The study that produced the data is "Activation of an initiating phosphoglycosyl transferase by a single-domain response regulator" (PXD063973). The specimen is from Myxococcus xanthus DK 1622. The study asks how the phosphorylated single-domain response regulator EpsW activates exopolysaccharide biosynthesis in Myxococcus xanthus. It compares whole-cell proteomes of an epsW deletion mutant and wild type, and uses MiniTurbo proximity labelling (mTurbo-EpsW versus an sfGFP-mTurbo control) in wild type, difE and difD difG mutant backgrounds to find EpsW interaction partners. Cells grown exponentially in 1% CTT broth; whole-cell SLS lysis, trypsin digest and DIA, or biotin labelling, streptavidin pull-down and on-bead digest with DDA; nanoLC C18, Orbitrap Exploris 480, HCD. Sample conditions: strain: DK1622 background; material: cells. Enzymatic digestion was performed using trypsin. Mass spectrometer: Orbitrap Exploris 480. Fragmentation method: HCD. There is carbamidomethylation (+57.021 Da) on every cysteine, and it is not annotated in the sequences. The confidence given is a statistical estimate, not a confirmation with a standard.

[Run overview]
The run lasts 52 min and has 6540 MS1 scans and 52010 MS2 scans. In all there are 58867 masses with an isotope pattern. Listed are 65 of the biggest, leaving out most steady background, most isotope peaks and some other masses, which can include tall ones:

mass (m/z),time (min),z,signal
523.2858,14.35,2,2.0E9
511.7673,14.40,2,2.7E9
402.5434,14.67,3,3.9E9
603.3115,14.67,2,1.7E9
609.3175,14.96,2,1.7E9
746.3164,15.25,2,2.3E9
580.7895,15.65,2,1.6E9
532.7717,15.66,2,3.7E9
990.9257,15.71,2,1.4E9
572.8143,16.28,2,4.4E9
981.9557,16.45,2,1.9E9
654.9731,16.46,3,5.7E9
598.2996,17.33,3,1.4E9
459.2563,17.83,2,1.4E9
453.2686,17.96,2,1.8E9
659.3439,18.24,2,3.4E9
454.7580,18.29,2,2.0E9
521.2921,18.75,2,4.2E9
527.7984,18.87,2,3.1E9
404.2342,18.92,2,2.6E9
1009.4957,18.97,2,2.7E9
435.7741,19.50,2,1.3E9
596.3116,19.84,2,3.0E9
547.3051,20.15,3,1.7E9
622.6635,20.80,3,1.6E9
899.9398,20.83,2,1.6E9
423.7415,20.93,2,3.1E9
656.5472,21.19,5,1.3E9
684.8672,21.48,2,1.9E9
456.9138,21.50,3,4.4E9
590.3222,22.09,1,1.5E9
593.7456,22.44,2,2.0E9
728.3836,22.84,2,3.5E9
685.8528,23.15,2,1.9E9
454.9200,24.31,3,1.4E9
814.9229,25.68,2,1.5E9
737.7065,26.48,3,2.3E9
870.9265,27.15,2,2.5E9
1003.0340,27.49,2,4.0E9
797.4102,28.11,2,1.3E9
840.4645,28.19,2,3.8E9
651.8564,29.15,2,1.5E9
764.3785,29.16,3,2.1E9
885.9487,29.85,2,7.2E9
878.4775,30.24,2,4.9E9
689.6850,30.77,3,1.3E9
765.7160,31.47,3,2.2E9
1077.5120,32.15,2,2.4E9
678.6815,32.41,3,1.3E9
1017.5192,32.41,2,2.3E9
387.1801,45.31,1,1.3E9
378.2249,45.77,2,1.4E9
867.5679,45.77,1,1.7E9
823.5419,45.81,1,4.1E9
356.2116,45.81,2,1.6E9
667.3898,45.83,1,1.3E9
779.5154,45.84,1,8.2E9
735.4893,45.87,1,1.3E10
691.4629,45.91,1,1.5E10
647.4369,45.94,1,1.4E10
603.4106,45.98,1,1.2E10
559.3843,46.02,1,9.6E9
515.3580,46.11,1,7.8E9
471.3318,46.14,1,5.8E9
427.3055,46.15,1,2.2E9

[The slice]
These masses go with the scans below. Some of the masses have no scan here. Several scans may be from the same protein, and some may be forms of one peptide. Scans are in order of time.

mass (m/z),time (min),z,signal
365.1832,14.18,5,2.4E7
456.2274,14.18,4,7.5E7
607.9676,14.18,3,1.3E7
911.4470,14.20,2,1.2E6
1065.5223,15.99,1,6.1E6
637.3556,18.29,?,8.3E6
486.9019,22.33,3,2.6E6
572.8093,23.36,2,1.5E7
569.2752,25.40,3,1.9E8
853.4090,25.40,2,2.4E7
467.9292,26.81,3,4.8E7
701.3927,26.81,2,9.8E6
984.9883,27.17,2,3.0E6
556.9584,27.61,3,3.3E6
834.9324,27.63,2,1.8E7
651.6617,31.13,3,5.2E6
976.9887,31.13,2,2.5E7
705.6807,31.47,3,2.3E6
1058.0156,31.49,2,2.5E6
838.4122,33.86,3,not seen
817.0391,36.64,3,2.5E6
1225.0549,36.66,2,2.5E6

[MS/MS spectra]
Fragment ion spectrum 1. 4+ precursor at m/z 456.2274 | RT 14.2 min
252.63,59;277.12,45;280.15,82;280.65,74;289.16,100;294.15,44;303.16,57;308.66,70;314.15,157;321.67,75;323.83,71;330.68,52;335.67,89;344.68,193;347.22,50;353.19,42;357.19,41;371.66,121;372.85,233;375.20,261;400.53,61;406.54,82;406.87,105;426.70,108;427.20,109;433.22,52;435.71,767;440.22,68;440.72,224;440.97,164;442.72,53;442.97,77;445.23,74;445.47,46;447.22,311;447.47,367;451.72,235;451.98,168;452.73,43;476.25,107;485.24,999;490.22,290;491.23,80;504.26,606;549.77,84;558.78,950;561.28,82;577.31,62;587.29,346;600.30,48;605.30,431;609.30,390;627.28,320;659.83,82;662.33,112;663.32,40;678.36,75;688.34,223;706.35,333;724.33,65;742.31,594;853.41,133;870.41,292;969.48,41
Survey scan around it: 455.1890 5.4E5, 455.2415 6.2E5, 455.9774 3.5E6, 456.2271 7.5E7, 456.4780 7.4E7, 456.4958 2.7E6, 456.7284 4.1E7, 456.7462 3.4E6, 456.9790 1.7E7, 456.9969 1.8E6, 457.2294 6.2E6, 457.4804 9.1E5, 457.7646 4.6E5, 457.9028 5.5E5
Candidate sequences:
* ARFETTFVKDHDEAR [0.99]
Annotation:
252.63,59 "b4²⁺";277.12,45 "int(FE)";280.15,82 "?";280.65,74 "?";289.16,100 "?";294.15,44 "b5-H2O²⁺";303.16,57 "b5²⁺";308.66,70 "?";314.15,157 "y5²⁺";321.67,75 "?";323.83,71 "y8³⁺";330.68,52 "?";335.67,89 "?";344.68,193 "b6-H2O²⁺";347.22,50 "a3";353.19,42 "?";357.19,41 "y3-H2O";371.66,121 "y6²⁺";372.85,233 "y9³⁺";375.20,261 "y3";400.53,61 "?";406.54,82 "y10³⁺";406.87,105 "?";426.70,108 "y7-H2O²⁺";427.20,109 "y7-H2O²⁺ iso1";433.22,52 "int(RFE)";435.71,767 "y7²⁺";440.22,68 "?";440.72,224 "?";440.97,164 "?";442.72,53 "?";442.97,77 "?";445.23,74 "?";445.47,46 "?";447.22,311 "?";447.47,367 "?";451.72,235 "precursor-H2O⁴⁺";451.98,168 "precursor-NH3⁴⁺";452.73,43 "?";476.25,107 "?";485.24,999 "y8²⁺";490.22,290 "y4";491.23,80 "?";504.26,606 "b4";549.77,84 "y9-H2O²⁺";558.78,950 "y9²⁺";561.28,82 "?";577.31,62 "a5";587.29,346 "b5-H2O";600.30,48 "y10-H2O²⁺";605.30,431 "b5";609.30,390 "y10²⁺";627.28,320 "y5";659.83,82 "y11²⁺";662.33,112 "?";663.32,40 "?";678.36,75 "a6";688.34,223 "b6-H2O";706.35,333 "b6";724.33,65 "?";742.31,594 "y6";853.41,133 "b7";870.41,292 "y7";969.48,41 "y8"

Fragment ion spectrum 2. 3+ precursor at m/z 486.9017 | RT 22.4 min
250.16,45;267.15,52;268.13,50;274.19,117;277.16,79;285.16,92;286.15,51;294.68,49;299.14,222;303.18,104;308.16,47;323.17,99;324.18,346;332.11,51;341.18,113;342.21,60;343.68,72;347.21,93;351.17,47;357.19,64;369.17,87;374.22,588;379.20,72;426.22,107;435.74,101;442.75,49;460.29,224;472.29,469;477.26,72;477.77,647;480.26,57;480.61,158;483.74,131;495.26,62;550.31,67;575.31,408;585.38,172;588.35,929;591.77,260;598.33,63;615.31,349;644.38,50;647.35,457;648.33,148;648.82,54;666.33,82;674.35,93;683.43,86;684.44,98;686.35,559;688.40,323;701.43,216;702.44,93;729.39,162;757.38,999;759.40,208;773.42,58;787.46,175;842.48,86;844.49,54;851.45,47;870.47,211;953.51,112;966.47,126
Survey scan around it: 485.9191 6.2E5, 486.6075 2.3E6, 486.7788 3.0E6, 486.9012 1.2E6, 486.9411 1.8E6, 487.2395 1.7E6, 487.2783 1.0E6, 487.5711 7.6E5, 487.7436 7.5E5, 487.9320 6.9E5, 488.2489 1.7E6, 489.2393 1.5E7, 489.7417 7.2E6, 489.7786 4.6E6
Candidate sequences:
* YLSEN(+0.98)GKADWFK [0.70]
Annotation:
250.16,45 "?";267.15,52 "?";268.13,50 "?";274.19,117 "?";277.16,79 "b2";285.16,92 "?";286.15,51 "?";294.68,49 "?";299.14,222 "?";303.18,104 "?";308.16,47 "?";323.17,99 "?";324.18,346 "?";332.11,51 "?";341.18,113 "?";342.21,60 "?";343.68,72 "?";347.21,93 "?";351.17,47 "?";357.19,64 "?";369.17,87 "?";374.22,588 "?";379.20,72 "?";426.22,107 "y7²⁺";435.74,101 "?";442.75,49 "?";460.29,224 "?";472.29,469 "?";477.26,72 "?";477.77,647 "?";480.26,57 "y3";480.61,158 "?";483.74,131 "y8²⁺";495.26,62 "?";550.31,67 "?";575.31,408 "?";585.38,172 "?";588.35,929 "?";591.77,260 "y10²⁺";598.33,63 "?";615.31,349 "?";644.38,50 "?";647.35,457 "?";648.33,148 "?";648.82,54 "?";666.33,82 "y5";674.35,93 "?";683.43,86 "?";684.44,98 "?";686.35,559 "?";688.40,323 "?";701.43,216 "?";702.44,93 "?";729.39,162 "?";757.38,999 "?";759.40,208 "?";773.42,58 "?";787.46,175 "?";842.48,86 "?";844.49,54 "?";851.45,47 "y7";870.47,211 "?";953.51,112 "?";966.47,126 "y8"

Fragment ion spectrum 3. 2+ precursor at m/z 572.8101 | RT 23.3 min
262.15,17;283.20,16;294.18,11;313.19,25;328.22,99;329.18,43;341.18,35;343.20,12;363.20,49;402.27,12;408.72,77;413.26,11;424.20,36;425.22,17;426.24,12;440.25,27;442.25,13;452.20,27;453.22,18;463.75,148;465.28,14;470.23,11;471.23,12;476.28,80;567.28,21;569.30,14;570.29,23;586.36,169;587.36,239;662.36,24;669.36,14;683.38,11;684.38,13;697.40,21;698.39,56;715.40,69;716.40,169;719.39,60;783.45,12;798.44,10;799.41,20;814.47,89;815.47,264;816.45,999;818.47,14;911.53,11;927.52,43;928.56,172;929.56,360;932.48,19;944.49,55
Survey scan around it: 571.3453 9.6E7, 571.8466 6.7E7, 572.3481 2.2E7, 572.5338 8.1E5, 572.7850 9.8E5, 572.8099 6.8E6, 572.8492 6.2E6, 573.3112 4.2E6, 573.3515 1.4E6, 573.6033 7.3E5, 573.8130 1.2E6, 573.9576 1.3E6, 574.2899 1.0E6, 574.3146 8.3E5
Candidate sequences:
* SLQPGWITSR [0.99]
Annotation:
262.15,17 "y2";283.20,16 "?";294.18,11 "?";313.19,25 "?";328.22,99 "?";329.18,43 "b3";341.18,35 "?";343.20,12 "?";363.20,49 "y3";402.27,12 "?";408.72,77 "y7²⁺";413.26,11 "?";424.20,36 "?";425.22,17 "?";426.24,12 "b4";440.25,27 "?";442.25,13 "?";452.20,27 "?";453.22,18 "?";463.75,148 "y8-H2O²⁺";465.28,14 "?";470.23,11 "?";471.23,12 "?";476.28,80 "y4";567.28,21 "?";569.30,14 "?";570.29,23 "?";586.36,169 "?";587.36,239 "?";662.36,24 "y5";669.36,14 "?";683.38,11 "?";684.38,13 "?";697.40,21 "?";698.39,56 "?";715.40,69 "?";716.40,169 "?";719.39,60 "y6";783.45,12 "?";798.44,10 "y7-H2O";799.41,20 "y7-NH3";814.47,89 "?";815.47,264 "?";816.45,999 "y7";818.47,14 "?";911.53,11 "?";927.52,43 "?";928.56,172 "?";929.56,360 "?";932.48,19 "?";944.49,55 "y8"

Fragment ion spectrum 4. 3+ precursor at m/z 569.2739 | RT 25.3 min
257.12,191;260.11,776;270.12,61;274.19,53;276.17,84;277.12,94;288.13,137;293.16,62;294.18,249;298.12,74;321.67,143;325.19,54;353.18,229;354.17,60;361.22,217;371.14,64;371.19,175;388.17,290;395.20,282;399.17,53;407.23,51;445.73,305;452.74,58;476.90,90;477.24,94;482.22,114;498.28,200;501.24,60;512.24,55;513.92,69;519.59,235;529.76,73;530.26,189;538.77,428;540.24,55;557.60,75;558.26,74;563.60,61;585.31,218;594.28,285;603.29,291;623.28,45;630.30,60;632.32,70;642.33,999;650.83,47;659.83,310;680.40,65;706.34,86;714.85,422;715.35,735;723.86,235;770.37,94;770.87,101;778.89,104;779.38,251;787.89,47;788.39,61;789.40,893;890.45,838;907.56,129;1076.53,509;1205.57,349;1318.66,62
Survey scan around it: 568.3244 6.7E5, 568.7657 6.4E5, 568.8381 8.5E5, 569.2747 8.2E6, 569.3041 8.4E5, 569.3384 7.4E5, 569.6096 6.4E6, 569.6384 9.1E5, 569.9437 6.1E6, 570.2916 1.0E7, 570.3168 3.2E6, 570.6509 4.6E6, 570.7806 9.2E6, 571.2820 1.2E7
Candidate sequences:
* MQQLEWTFGSHSVR [0.99]
Annotation:
257.12,191 "int(QQ)";260.11,776 "b2";270.12,61 "int(WT-H2O)";274.19,53 "y2";276.17,84 "?";277.12,94 "?";288.13,137 "int(WT)";293.16,62 "y5²⁺";294.18,249 "?";298.12,74 "?";321.67,143 "y6²⁺";325.19,54 "?";353.18,229 "int(QLE-H2O)";354.17,60 "?";361.22,217 "y3";371.14,64 "b3-NH3";371.19,175 "int(QLE)";388.17,290 "b3";395.20,282 "y7²⁺";399.17,53 "?";407.23,51 "?";445.73,305 "y8²⁺";452.74,58 "?";476.90,90 "?";477.24,94 "?";482.22,114 "?";498.28,200 "y4";501.24,60 "b4";512.24,55 "?";513.92,69 "?";519.59,235 "?";529.76,73 "y9-H2O²⁺";530.26,189 "y9-NH3²⁺";538.77,428 "y9²⁺";540.24,55 "?";557.60,75 "?";558.26,74 "?";563.60,61 "precursor-NH3³⁺";585.31,218 "y5";594.28,285 "y10-H2O²⁺";603.29,291 "y10²⁺";623.28,45 "?";630.30,60 "b5";632.32,70 "?";642.33,999 "y6";650.83,47 "y11-H2O²⁺";659.83,310 "y11²⁺";680.40,65 "?";706.34,86 "?";714.85,422 "y12-H2O²⁺";715.35,735 "y12-NH3²⁺";723.86,235 "y12²⁺";770.37,94 "?";770.87,101 "?";778.89,104 "y13-H2O²⁺";779.38,251 "y13-NH3²⁺";787.89,47 "y13²⁺";788.39,61 "y13²⁺ iso1";789.40,893 "y7";890.45,838 "y8";907.56,129 "?";1076.53,509 "y9";1205.57,349 "y10";1318.66,62 "y11"

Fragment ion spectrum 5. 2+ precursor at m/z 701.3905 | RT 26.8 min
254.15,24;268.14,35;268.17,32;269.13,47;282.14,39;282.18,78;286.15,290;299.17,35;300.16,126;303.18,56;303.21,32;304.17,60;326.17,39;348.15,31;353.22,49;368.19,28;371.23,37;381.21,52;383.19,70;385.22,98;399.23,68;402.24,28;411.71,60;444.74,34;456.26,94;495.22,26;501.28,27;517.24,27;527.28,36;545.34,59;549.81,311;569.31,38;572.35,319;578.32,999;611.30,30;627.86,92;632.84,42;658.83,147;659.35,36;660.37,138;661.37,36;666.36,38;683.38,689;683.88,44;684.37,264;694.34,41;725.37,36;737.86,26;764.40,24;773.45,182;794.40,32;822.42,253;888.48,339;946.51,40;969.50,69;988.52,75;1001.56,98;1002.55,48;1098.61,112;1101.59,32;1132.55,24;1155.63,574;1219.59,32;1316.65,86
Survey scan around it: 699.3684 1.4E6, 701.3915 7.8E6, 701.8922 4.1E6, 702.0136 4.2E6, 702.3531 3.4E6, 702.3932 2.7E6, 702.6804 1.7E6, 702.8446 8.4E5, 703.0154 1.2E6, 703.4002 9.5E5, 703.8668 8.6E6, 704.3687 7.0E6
Candidate sequences:
* FVGPIDLDEIKR [0.99]
Annotation:
254.15,24 "int(VGP)";268.14,35 "?";268.17,32 "int(GPI)";269.13,47 "?";282.14,39 "?";282.18,78 "?";286.15,290 "?";299.17,35 "?";300.16,126 "?";303.18,56 "?";303.21,32 "y2";304.17,60 "b3";326.17,39 "int(PID)";348.15,31 "?";353.22,49 "int(EIK-H2O)";368.19,28 "?";371.23,37 "int(EIK)";381.21,52 "?";383.19,70 "int(GPID)";385.22,98 "?";399.23,68 "?";402.24,28 "?";411.71,60 "?";444.74,34 "y7²⁺";456.26,94 "?";495.22,26 "?";501.28,27 "y8²⁺";517.24,27 "?";527.28,36 "?";545.34,59 "y4";549.81,311 "y9²⁺";569.31,38 "y10-H2O²⁺";572.35,319 "?";578.32,999 "y10²⁺";611.30,30 "?";627.86,92 "y11²⁺";632.84,42 "?";658.83,147 "?";659.35,36 "?";660.37,138 "y5";661.37,36 "?";666.36,38 "?";683.38,689 "?";683.88,44 "?";684.37,264 "?";694.34,41 "?";725.37,36 "?";737.86,26 "?";764.40,24 "?";773.45,182 "y6";794.40,32 "?";822.42,253 "?";888.48,339 "y7";946.51,40 "?";969.50,69 "?";988.52,75 "?";1001.56,98 "y8";1002.55,48 "?";1098.61,112 "y9";1101.59,32 "?";1132.55,24 "?";1155.63,574 "y10";1219.59,32 "?";1316.65,86 "?"

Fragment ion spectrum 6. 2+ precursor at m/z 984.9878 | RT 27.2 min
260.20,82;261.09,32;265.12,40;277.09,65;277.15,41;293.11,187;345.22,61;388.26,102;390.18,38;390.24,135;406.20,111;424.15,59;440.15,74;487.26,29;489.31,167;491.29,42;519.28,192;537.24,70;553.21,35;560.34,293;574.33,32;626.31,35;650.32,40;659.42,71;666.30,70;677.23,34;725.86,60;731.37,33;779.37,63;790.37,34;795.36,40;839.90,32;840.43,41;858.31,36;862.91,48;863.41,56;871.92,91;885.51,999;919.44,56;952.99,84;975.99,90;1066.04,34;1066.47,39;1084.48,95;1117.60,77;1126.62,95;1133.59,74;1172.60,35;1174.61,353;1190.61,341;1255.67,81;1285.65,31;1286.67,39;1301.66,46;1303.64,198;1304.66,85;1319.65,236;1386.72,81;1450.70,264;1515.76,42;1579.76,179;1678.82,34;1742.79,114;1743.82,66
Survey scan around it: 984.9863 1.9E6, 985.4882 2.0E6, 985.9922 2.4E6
Candidate sequences:
* ILYEMEGM(+15.99)TPEVATGALK [0.98]
Annotation:
260.20,82 "y2";261.09,32 "int(EM)";265.12,40 "int(YE-CO)";277.09,65 "?";277.15,41 "int(LY)";293.11,187 "int(YE)";345.22,61 "?";388.26,102 "y4";390.18,38 "?";390.24,135 "b3";406.20,111 "int(LYE)";424.15,59 "int(YEM)";440.15,74 "?";487.26,29 "?";489.31,167 "y5";491.29,42 "a4";519.28,192 "b4";537.24,70 "int(LYEM)";553.21,35 "?";560.34,293 "y6";574.33,32 "?";626.31,35 "?";650.32,40 "b5";659.42,71 "y7";666.30,70 "?";677.23,34 "?";725.86,60 "y14²⁺";731.37,33 "?";779.37,63 "b6";790.37,34 "y15²⁺";795.36,40 "?";839.90,32 "y16-CH4SO²⁺";840.43,41 "?";858.31,36 "?";862.91,48 "y16-H2O²⁺";863.41,56 "y16-H2O²⁺ iso1";871.92,91 "y16²⁺";885.51,999 "y9";919.44,56 "y17-H2O²⁺";952.99,84 "precursor-CH4SO²⁺";975.99,90 "precursor-H2O²⁺";1066.04,34 "?";1066.47,39 "b9-H2O";1084.48,95 "b9";1117.60,77 "?";1126.62,95 "?";1133.59,74 "y11";1172.60,35 "y12-H2O";1174.61,353 "?";1190.61,341 "y12";1255.67,81 "y13-CH4SO";1285.65,31 "?";1286.67,39 "?";1301.66,46 "y13-H2O";1303.64,198 "?";1304.66,85 "?";1319.65,236 "y13";1386.72,81 "?";1450.70,264 "y14";1515.76,42 "?";1579.76,179 "y15";1678.82,34 "?";1742.79,114 "y16";1743.82,66 "?"

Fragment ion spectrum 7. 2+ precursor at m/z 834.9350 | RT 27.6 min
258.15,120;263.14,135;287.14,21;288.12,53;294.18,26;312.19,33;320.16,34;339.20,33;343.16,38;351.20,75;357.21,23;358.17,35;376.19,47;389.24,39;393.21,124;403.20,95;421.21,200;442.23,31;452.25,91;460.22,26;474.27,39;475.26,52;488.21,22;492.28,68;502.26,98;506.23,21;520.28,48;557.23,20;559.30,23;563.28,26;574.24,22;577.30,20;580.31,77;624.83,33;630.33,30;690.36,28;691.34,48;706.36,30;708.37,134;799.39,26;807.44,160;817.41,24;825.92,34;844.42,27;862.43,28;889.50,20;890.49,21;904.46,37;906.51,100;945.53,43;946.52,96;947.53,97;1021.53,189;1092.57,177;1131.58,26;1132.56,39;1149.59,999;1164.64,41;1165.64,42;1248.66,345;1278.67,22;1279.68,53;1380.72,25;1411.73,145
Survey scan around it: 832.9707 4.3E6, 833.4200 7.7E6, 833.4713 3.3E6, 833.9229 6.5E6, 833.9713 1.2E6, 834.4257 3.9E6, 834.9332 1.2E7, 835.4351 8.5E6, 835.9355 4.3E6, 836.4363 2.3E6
Candidate sequences:
* GTVYVGADVVQQTFGK [0.99]
Annotation:
258.15,120 "b3";263.14,135 "int(VY)";287.14,21 "?";288.12,53 "?";294.18,26 "?";312.19,33 "?";320.16,34 "int(YVG)";339.20,33 "?";343.16,38 "int(VGAD)";351.20,75 "y3";357.21,23 "?";358.17,35 "int(QQT)";376.19,47 "?";389.24,39 "?";393.21,124 "a4";403.20,95 "b4-H2O";421.21,200 "b4";442.23,31 "int(DVVQ)";452.25,91 "y4";460.22,26 "?";474.27,39 "?";475.26,52 "?";488.21,22 "?";492.28,68 "a5";502.26,98 "b5-H2O";506.23,21 "?";520.28,48 "b5";557.23,20 "?";559.30,23 "?";563.28,26 "y5-NH3";574.24,22 "?";577.30,20 "b6";580.31,77 "y5";624.83,33 "y12²⁺";630.33,30 "b7-H2O";690.36,28 "y6-H2O";691.34,48 "y6-NH3";706.36,30 "y13²⁺";708.37,134 "y6";799.39,26 "?";807.44,160 "y7";817.41,24 "?";825.92,34 "precursor-H2O²⁺";844.42,27 "b9-H2O";862.43,28 "b9";889.50,20 "?";890.49,21 "?";904.46,37 "?";906.51,100 "y8";945.53,43 "?";946.52,96 "?";947.53,97 "?";1021.53,189 "y9";1092.57,177 "y10";1131.58,26 "y11-H2O";1132.56,39 "y11-NH3";1149.59,999 "y11";1164.64,41 "?";1165.64,42 "?";1248.66,345 "y12";1278.67,22 "?";1279.68,53 "?";1380.72,25 "?";1411.73,145 "y13"

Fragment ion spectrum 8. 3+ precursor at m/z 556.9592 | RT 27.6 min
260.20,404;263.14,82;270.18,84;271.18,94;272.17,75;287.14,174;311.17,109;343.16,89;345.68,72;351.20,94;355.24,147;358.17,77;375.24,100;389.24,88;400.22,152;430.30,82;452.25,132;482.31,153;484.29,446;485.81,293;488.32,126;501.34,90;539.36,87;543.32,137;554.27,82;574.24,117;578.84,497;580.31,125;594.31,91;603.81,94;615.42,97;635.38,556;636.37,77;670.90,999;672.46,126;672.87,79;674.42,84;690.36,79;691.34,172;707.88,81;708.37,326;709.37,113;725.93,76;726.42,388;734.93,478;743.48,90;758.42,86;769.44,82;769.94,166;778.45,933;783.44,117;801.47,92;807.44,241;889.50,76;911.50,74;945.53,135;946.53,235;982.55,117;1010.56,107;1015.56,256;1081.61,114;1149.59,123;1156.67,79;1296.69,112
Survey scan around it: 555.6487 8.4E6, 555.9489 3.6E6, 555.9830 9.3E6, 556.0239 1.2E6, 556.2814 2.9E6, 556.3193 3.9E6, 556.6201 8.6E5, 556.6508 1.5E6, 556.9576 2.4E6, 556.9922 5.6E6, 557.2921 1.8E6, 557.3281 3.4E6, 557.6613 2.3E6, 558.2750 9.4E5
Same neutral mass as scan 7, at another charge and at about the same time. Shared peaks include scan 7's y3, y4, y5, y6, y7 and y11.
Candidate sequences:
* GTVYVGADVVQQTFGK [0.90]
Annotation:
260.20,404 "?";263.14,82 "?";270.18,84 "?";271.18,94 "?";272.17,75 "?";287.14,174 "?";311.17,109 "?";343.16,89 "?";345.68,72 "y6-H2O²⁺";351.20,94 "y3";355.24,147 "?";358.17,77 "?";375.24,100 "?";389.24,88 "?";400.22,152 "?";430.30,82 "?";452.25,132 "y4";482.31,153 "?";484.29,446 "?";485.81,293 "?";488.32,126 "?";501.34,90 "?";539.36,87 "?";543.32,137 "?";554.27,82 "?";574.24,117 "?";578.84,497 "?";580.31,125 "y5";594.31,91 "?";603.81,94 "?";615.42,97 "?";635.38,556 "?";636.37,77 "?";670.90,999 "?";672.46,126 "?";672.87,79 "?";674.42,84 "?";690.36,79 "y6-H2O";691.34,172 "y6-NH3";707.88,81 "?";708.37,326 "y6";709.37,113 "?";725.93,76 "?";726.42,388 "?";734.93,478 "?";743.48,90 "?";758.42,86 "?";769.44,82 "?";769.94,166 "?";778.45,933 "?";783.44,117 "?";801.47,92 "?";807.44,241 "y7";889.50,76 "?";911.50,74 "?";945.53,135 "?";946.53,235 "?";982.55,117 "?";1010.56,107 "?";1015.56,256 "?";1081.61,114 "?";1149.59,123 "y11";1156.67,79 "?";1296.69,112 "?"

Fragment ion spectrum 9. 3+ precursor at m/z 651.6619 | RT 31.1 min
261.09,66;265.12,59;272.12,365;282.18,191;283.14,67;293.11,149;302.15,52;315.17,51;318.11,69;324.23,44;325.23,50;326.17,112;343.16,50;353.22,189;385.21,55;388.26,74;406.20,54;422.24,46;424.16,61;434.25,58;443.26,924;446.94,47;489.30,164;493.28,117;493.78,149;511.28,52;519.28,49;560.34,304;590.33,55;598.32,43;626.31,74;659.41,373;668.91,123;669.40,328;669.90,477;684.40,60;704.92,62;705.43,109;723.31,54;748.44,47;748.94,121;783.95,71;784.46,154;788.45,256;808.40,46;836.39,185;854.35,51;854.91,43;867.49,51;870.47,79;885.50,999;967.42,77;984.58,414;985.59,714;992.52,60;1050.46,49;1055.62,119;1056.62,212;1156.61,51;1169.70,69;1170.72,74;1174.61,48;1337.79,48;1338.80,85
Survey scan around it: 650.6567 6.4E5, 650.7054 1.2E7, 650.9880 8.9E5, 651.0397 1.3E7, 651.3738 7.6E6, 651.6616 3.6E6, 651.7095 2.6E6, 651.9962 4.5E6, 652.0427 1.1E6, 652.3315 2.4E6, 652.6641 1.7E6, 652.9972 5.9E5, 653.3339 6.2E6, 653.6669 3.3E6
Compared with scan 6, this peptide measures about 16.00 Da lighter. The peaks in common include scan 6's b4, y4, y5, y6, y7 and y9. Moved by the same mass: that scan's y12 to 1174.61.
Candidate sequences:
* ILYEMEGMTPEVATGALK [0.99]
Annotation:
261.09,66 "int(EM)";265.12,59 "int(YE-CO)";272.12,365 "?";282.18,191 "?";283.14,67 "?";293.11,149 "int(YE)";302.15,52 "?";315.17,51 "?";318.11,69 "int(MEG)";324.23,44 "?";325.23,50 "?";326.17,112 "int(PEV)";343.16,50 "?";353.22,189 "?";385.21,55 "?";388.26,74 "y4";406.20,54 "int(LYE)";422.24,46 "?";424.16,61 "int(YEM)";434.25,58 "y9-H2O²⁺";443.26,924 "y9²⁺";446.94,47 "?";489.30,164 "y5";493.28,117 "?";493.78,149 "y10²⁺";511.28,52 "?";519.28,49 "b4";560.34,304 "y6";590.33,55 "?";598.32,43 "?";626.31,74 "?";659.41,373 "y7";668.91,123 "?";669.40,328 "?";669.90,477 "?";684.40,60 "?";704.92,62 "?";705.43,109 "?";723.31,54 "?";748.44,47 "?";748.94,121 "?";783.95,71 "?";784.46,154 "?";788.45,256 "y8";808.40,46 "?";836.39,185 "b7";854.35,51 "?";854.91,43 "y16-H2O²⁺";867.49,51 "y9-H2O";870.47,79 "?";885.50,999 "y9";967.42,77 "b8";984.58,414 "?";985.59,714 "?";992.52,60 "?";1050.46,49 "b9-H2O";1055.62,119 "?";1056.62,212 "?";1156.61,51 "y12-H2O";1169.70,69 "?";1170.72,74 "?";1174.61,48 "y12";1337.79,48 "?";1338.80,85 "?"
Probably co-isolated: GDVIASAPALAPALLSEAKR, charge 3, m/z 650.71; its peaks: 272.12 b3, 385.21 b4, 590.33 y5, 984.58 y9, 1055.62 y10

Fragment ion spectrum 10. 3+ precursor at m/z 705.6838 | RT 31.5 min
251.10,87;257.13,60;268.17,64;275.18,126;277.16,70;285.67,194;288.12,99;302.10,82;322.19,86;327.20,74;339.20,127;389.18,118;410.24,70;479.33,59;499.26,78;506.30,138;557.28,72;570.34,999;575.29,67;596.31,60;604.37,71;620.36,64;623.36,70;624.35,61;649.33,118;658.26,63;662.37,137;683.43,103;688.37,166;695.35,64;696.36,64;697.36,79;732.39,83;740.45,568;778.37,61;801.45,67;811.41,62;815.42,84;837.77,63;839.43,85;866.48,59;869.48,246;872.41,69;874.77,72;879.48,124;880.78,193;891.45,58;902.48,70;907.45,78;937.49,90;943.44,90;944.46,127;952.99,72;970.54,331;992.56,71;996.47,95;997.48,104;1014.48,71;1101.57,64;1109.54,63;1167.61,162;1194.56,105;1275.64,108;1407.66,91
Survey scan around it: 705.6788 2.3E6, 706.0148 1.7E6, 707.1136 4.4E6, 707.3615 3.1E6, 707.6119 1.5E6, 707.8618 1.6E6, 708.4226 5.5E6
Candidate sequences:
* AATLADADVDAMTEGLPQGLR [0.90]
Annotation:
251.10,87 "?";257.13,60 "?";268.17,64 "int(GLP)";275.18,126 "?";277.16,70 "y5-NH3²⁺";285.67,194 "y5²⁺";288.12,99 "int(TEG)";302.10,82 "int(DAD)";322.19,86 "?";327.20,74 "?";339.20,127 "b4-H2O";389.18,118 "?";410.24,70 "b5-H2O";479.33,59 "?";499.26,78 "?";506.30,138 "?";557.28,72 "?";570.34,999 "y5";575.29,67 "?";596.31,60 "b7-H2O";604.37,71 "?";620.36,64 "?";623.36,70 "?";624.35,61 "?";649.33,118 "?";658.26,63 "?";662.37,137 "?";683.43,103 "y6";688.37,166 "?";695.35,64 "?";696.36,64 "?";697.36,79 "?";732.39,83 "?";740.45,568 "y7";778.37,61 "y15-NH3²⁺";801.45,67 "?";811.41,62 "?";815.42,84 "?";837.77,63 "?";839.43,85 "?";866.48,59 "?";869.48,246 "y8";872.41,69 "?";874.77,72 "?";879.48,124 "?";880.78,193 "?";891.45,58 "?";902.48,70 "?";907.45,78 "?";937.49,90 "?";943.44,90 "b10";944.46,127 "?";952.99,72 "?";970.54,331 "y9";992.56,71 "?";996.47,95 "b11-H2O";997.48,104 "?";1014.48,71 "b11";1101.57,64 "y10";1109.54,63 "?";1167.61,162 "?";1194.56,105 "?";1275.64,108 "?";1407.66,91 "?"

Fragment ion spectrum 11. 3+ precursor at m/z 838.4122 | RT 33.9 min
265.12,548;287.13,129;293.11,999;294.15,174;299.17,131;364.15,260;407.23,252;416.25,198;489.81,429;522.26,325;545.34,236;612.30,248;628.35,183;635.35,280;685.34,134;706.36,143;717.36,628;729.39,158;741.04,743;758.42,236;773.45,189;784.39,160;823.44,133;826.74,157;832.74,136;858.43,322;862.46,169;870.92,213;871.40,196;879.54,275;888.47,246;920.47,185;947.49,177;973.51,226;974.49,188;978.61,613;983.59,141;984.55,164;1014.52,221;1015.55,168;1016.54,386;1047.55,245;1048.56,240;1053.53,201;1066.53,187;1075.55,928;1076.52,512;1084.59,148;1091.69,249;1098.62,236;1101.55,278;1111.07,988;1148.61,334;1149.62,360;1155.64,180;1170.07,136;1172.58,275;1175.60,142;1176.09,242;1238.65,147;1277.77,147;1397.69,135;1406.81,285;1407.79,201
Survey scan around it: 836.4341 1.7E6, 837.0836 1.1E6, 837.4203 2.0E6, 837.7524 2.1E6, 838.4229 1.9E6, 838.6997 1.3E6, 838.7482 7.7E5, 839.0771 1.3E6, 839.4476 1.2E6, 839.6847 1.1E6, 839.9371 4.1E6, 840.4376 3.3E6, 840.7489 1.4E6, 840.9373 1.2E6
Candidate sequences:
* YEAPDVVQATFVGPIDLDEIKR plus a calcium ion in place of two protons (+37.947 Da), site not determined [0.40]
Annotation:
265.12,548 "a2";287.13,129 "?";293.11,999 "b2";294.15,174 "?";299.17,131 "int(VQA)";364.15,260 "b3";407.23,252 "?";416.25,198 "?";489.81,429 "?";522.26,325 "?";545.34,236 "y4";612.30,248 "?";628.35,183 "?";635.35,280 "?";685.34,134 "?";706.36,143 "?";717.36,628 "y19³⁺";729.39,158 "?";741.04,743 "y20³⁺";758.42,236 "?";773.45,189 "y6";784.39,160 "?";823.44,133 "?";826.74,157 "?";832.74,136 "precursor-NH3³⁺";858.43,322 "?";862.46,169 "?";870.92,213 "?";871.40,196 "?";879.54,275 "?";888.47,246 "y7";920.47,185 "?";947.49,177 "?";973.51,226 "?";974.49,188 "?";978.61,613 "?";983.59,141 "?";984.55,164 "y8-NH3";1014.52,221 "?";1015.55,168 "?";1016.54,386 "?";1047.55,245 "?";1048.56,240 "?";1053.53,201 "?";1066.53,187 "y19-H2O²⁺";1075.55,928 "y19²⁺";1076.52,512 "?";1084.59,148 "?";1091.69,249 "?";1098.62,236 "y9";1101.55,278 "?";1111.07,988 "y20²⁺";1148.61,334 "?";1149.62,360 "?";1155.64,180 "y10";1170.07,136 "b21²⁺";1172.58,275 "?";1175.60,142 "y21²⁺";1176.09,242 "y21²⁺ iso1";1238.65,147 "?";1277.77,147 "?";1397.69,135 "?";1406.81,285 "?";1407.79,201 "?"

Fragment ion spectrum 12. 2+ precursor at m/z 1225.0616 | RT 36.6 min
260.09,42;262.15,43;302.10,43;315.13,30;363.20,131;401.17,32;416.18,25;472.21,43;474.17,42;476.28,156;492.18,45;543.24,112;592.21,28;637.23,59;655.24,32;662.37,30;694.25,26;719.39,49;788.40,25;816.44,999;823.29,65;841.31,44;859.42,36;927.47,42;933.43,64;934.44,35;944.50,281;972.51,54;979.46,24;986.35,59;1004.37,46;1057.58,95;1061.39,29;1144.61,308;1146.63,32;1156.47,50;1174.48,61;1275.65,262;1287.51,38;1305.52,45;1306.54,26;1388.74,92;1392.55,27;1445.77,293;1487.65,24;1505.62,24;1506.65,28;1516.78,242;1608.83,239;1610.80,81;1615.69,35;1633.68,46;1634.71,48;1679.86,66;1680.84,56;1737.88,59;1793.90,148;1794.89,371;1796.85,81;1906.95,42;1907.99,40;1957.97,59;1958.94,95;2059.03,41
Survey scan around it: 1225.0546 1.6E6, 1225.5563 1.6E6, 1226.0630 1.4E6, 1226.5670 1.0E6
Against scan 3, this peptide measures about 1304.50 Da heavier. Recurring here: that scan's y2, y3, y4, y5, y6, y7 and y8. Shifted by that mass: that scan's b3 to 1633.68 (b15 here).
Candidate sequences:
* GSDMTYGEYGLMSLQPGWITSR [0.99]
Annotation:
260.09,42 "b3";262.15,43 "y2";302.10,43 "?";315.13,30 "?";363.20,131 "y3";401.17,32 "?";416.18,25 "?";472.21,43 "?";474.17,42 "b5-H2O";476.28,156 "y4";492.18,45 "b5";543.24,112 "?";592.21,28 "?";637.23,59 "b6-H2O";655.24,32 "b6";662.37,30 "y5";694.25,26 "b7-H2O";719.39,49 "y6";788.40,25 "?";816.44,999 "y7";823.29,65 "b8-H2O";841.31,44 "b8";859.42,36 "?";927.47,42 "y8-NH3";933.43,64 "?";934.44,35 "?";944.50,281 "y8";972.51,54 "?";979.46,24 "?";986.35,59 "b9-H2O";1004.37,46 "b9";1057.58,95 "y9";1061.39,29 "b10";1144.61,308 "y10";1146.63,32 "?";1156.47,50 "b11-H2O";1174.48,61 "b11";1275.65,262 "y11";1287.51,38 "b12-H2O";1305.52,45 "b12";1306.54,26 "?";1388.74,92 "y12";1392.55,27 "b13";1445.77,293 "y13";1487.65,24 "?";1505.62,24 "b14";1506.65,28 "?";1516.78,242 "?";1608.83,239 "y14";1610.80,81 "?";1615.69,35 "b15-H2O";1633.68,46 "b15";1634.71,48 "?";1679.86,66 "?";1680.84,56 "?";1737.88,59 "y15";1793.90,148 "?";1794.89,371 "y16";1796.85,81 "?";1906.95,42 "?";1907.99,40 "?";1957.97,59 "y17";1958.94,95 "?";2059.03,41 "?"

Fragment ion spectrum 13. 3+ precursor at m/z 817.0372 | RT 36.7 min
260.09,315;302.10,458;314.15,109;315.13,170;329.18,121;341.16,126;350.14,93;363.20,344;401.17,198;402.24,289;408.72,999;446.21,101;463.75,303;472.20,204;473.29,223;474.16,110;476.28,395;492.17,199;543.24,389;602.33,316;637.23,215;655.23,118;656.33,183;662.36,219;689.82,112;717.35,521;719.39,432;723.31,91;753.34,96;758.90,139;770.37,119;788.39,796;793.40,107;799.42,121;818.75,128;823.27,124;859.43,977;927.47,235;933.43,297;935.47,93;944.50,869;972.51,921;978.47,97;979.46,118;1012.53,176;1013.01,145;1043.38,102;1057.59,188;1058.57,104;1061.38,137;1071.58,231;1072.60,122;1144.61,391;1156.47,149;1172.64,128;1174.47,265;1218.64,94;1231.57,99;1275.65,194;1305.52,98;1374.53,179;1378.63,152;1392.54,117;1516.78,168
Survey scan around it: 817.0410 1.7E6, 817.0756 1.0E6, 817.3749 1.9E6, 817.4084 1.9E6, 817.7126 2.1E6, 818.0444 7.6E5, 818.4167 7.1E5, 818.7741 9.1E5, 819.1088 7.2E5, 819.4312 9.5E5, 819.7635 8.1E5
The same neutral mass as scan 12, at another charge and at about the same time. Shared peaks include that scan's y3, y4, y5, y6, y8, y9, y10 and y11.
Candidate sequences:
* GSDMTYGEYGLMSLQPGWITSR [0.90]
Annotation:
260.09,315 "b3";302.10,458 "?";314.15,109 "?";315.13,170 "?";329.18,121 "int(SLQ)";341.16,126 "int(PGW)";350.14,93 "int(YGE)";363.20,344 "y3";401.17,198 "?";402.24,289 "?";408.72,999 "y7²⁺";446.21,101 "?";463.75,303 "y8-H2O²⁺";472.20,204 "?";473.29,223 "?";474.16,110 "b5-H2O";476.28,395 "y4";492.17,199 "b5";543.24,389 "?";602.33,316 "?";637.23,215 "b6-H2O";655.23,118 "b6";656.33,183 "?";662.36,219 "y5";689.82,112 "?";717.35,521 "?";719.39,432 "y6";723.31,91 "?";753.34,96 "?";758.90,139 "?";770.37,119 "?";788.39,796 "?";793.40,107 "?";799.42,121 "y7-NH3";818.75,128 "?";823.27,124 "?";859.43,977 "?";927.47,235 "y8-NH3";933.43,297 "?";935.47,93 "?";944.50,869 "y8";972.51,921 "?";978.47,97 "?";979.46,118 "?";1012.53,176 "?";1013.01,145 "?";1043.38,102 "b10-H2O";1057.59,188 "y9";1058.57,104 "?";1061.38,137 "b10";1071.58,231 "?";1072.60,122 "?";1144.61,391 "y10";1156.47,149 "b11-H2O";1172.64,128 "?";1174.47,265 "b11";1218.64,94 "?";1231.57,99 "?";1275.65,194 "y11";1305.52,98 "b12";1374.53,179 "b13-H2O";1378.63,152 "?";1392.54,117 "b13";1516.78,168 "?"
Probably co-isolated: DGEVAAINYPSNFVLAADEAGLGR, charge 3, m/z 817.07; its peaks: 302.10 b3, 401.17 b4, 402.24 y4, 472.20 b5, 473.29 y5, 543.24 b6, 602.33 y6, 717.35 y7, 770.37 b8, 788.39 y8, 859.43 y9, 933.43 b9, 972.51 y10, 1071.58 y11, 1231.57 b12, 1378.63 b13, 1516.78 y15

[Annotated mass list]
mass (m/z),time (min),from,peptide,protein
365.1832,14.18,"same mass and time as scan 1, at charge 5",ARFETTFVKDHDEAR,STAS/SEC14 domain-containing protein (Q1CW13)
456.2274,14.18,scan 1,ARFETTFVKDHDEAR,STAS/SEC14 domain-containing protein (Q1CW13)
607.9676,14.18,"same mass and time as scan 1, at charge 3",ARFETTFVKDHDEAR,STAS/SEC14 domain-containing protein (Q1CW13)
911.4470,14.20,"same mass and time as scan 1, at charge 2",ARFETTFVKDHDEAR,STAS/SEC14 domain-containing protein (Q1CW13)
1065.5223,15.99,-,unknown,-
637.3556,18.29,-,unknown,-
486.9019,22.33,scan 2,YLSEN(+0.98)GKADWFK (uncertain),"STAS/SEC14 domain-containing protein (Q1CW13), if the peptide is right"
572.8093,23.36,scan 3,SLQPGWITSR,rplP
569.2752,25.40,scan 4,MQQLEWTFGSHSVR,STAS/SEC14 domain-containing protein (Q1CW13)
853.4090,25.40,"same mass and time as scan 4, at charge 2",MQQLEWTFGSHSVR,STAS/SEC14 domain-containing protein (Q1CW13)
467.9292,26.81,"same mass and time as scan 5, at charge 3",FVGPIDLDEIKR,STAS/SEC14 domain-containing protein (Q1CW13)
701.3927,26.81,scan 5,FVGPIDLDEIKR,STAS/SEC14 domain-containing protein (Q1CW13)
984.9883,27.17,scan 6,ILYEMEGM(+15.99)TPEVATGALK,rplP
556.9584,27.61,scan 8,GTVYVGADVVQQTFGK,STAS/SEC14 domain-containing protein (Q1CW13)
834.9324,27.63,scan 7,GTVYVGADVVQQTFGK,STAS/SEC14 domain-containing protein (Q1CW13)
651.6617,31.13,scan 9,ILYEMEGMTPEVATGALK,rplP
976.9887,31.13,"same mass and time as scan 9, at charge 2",ILYEMEGMTPEVATGALK,rplP
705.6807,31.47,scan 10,AATLADADVDAMTEGLPQGLR,non-specific serine/threonine protein kinase (Q1D2X1)
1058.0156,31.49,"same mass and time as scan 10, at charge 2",AATLADADVDAMTEGLPQGLR,non-specific serine/threonine protein kinase (Q1D2X1)
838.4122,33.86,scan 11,"YEAPDVVQATFVGPIDLDEIKR, carrying a calcium ion in place of two protons (+37.947 Da) at an undetermined site (only a guess)","STAS/SEC14 domain-containing protein (Q1CW13), if the peptide is right"
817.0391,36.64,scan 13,GSDMTYGEYGLMSLQPGWITSR,rplP
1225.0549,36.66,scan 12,GSDMTYGEYGLMSLQPGWITSR,rplP

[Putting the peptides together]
- Scans 1, 4, 5, 7 and 8: 4 peptides of STAS/SEC14 domain-containing protein (MXAN_7297, Q1CW13). These scans cover residues 14-27, 38-49, 94-109 and 121-135 of its 150 residues. Scans 2 and 11 may belong here too.
- Scans 3, 6, 9, 12 and 13: 3 peptides of Large ribosomal subunit protein uL16 (rplP, Q1D768). These scans cover residues 24-45 and 102-119 of its 139 residues.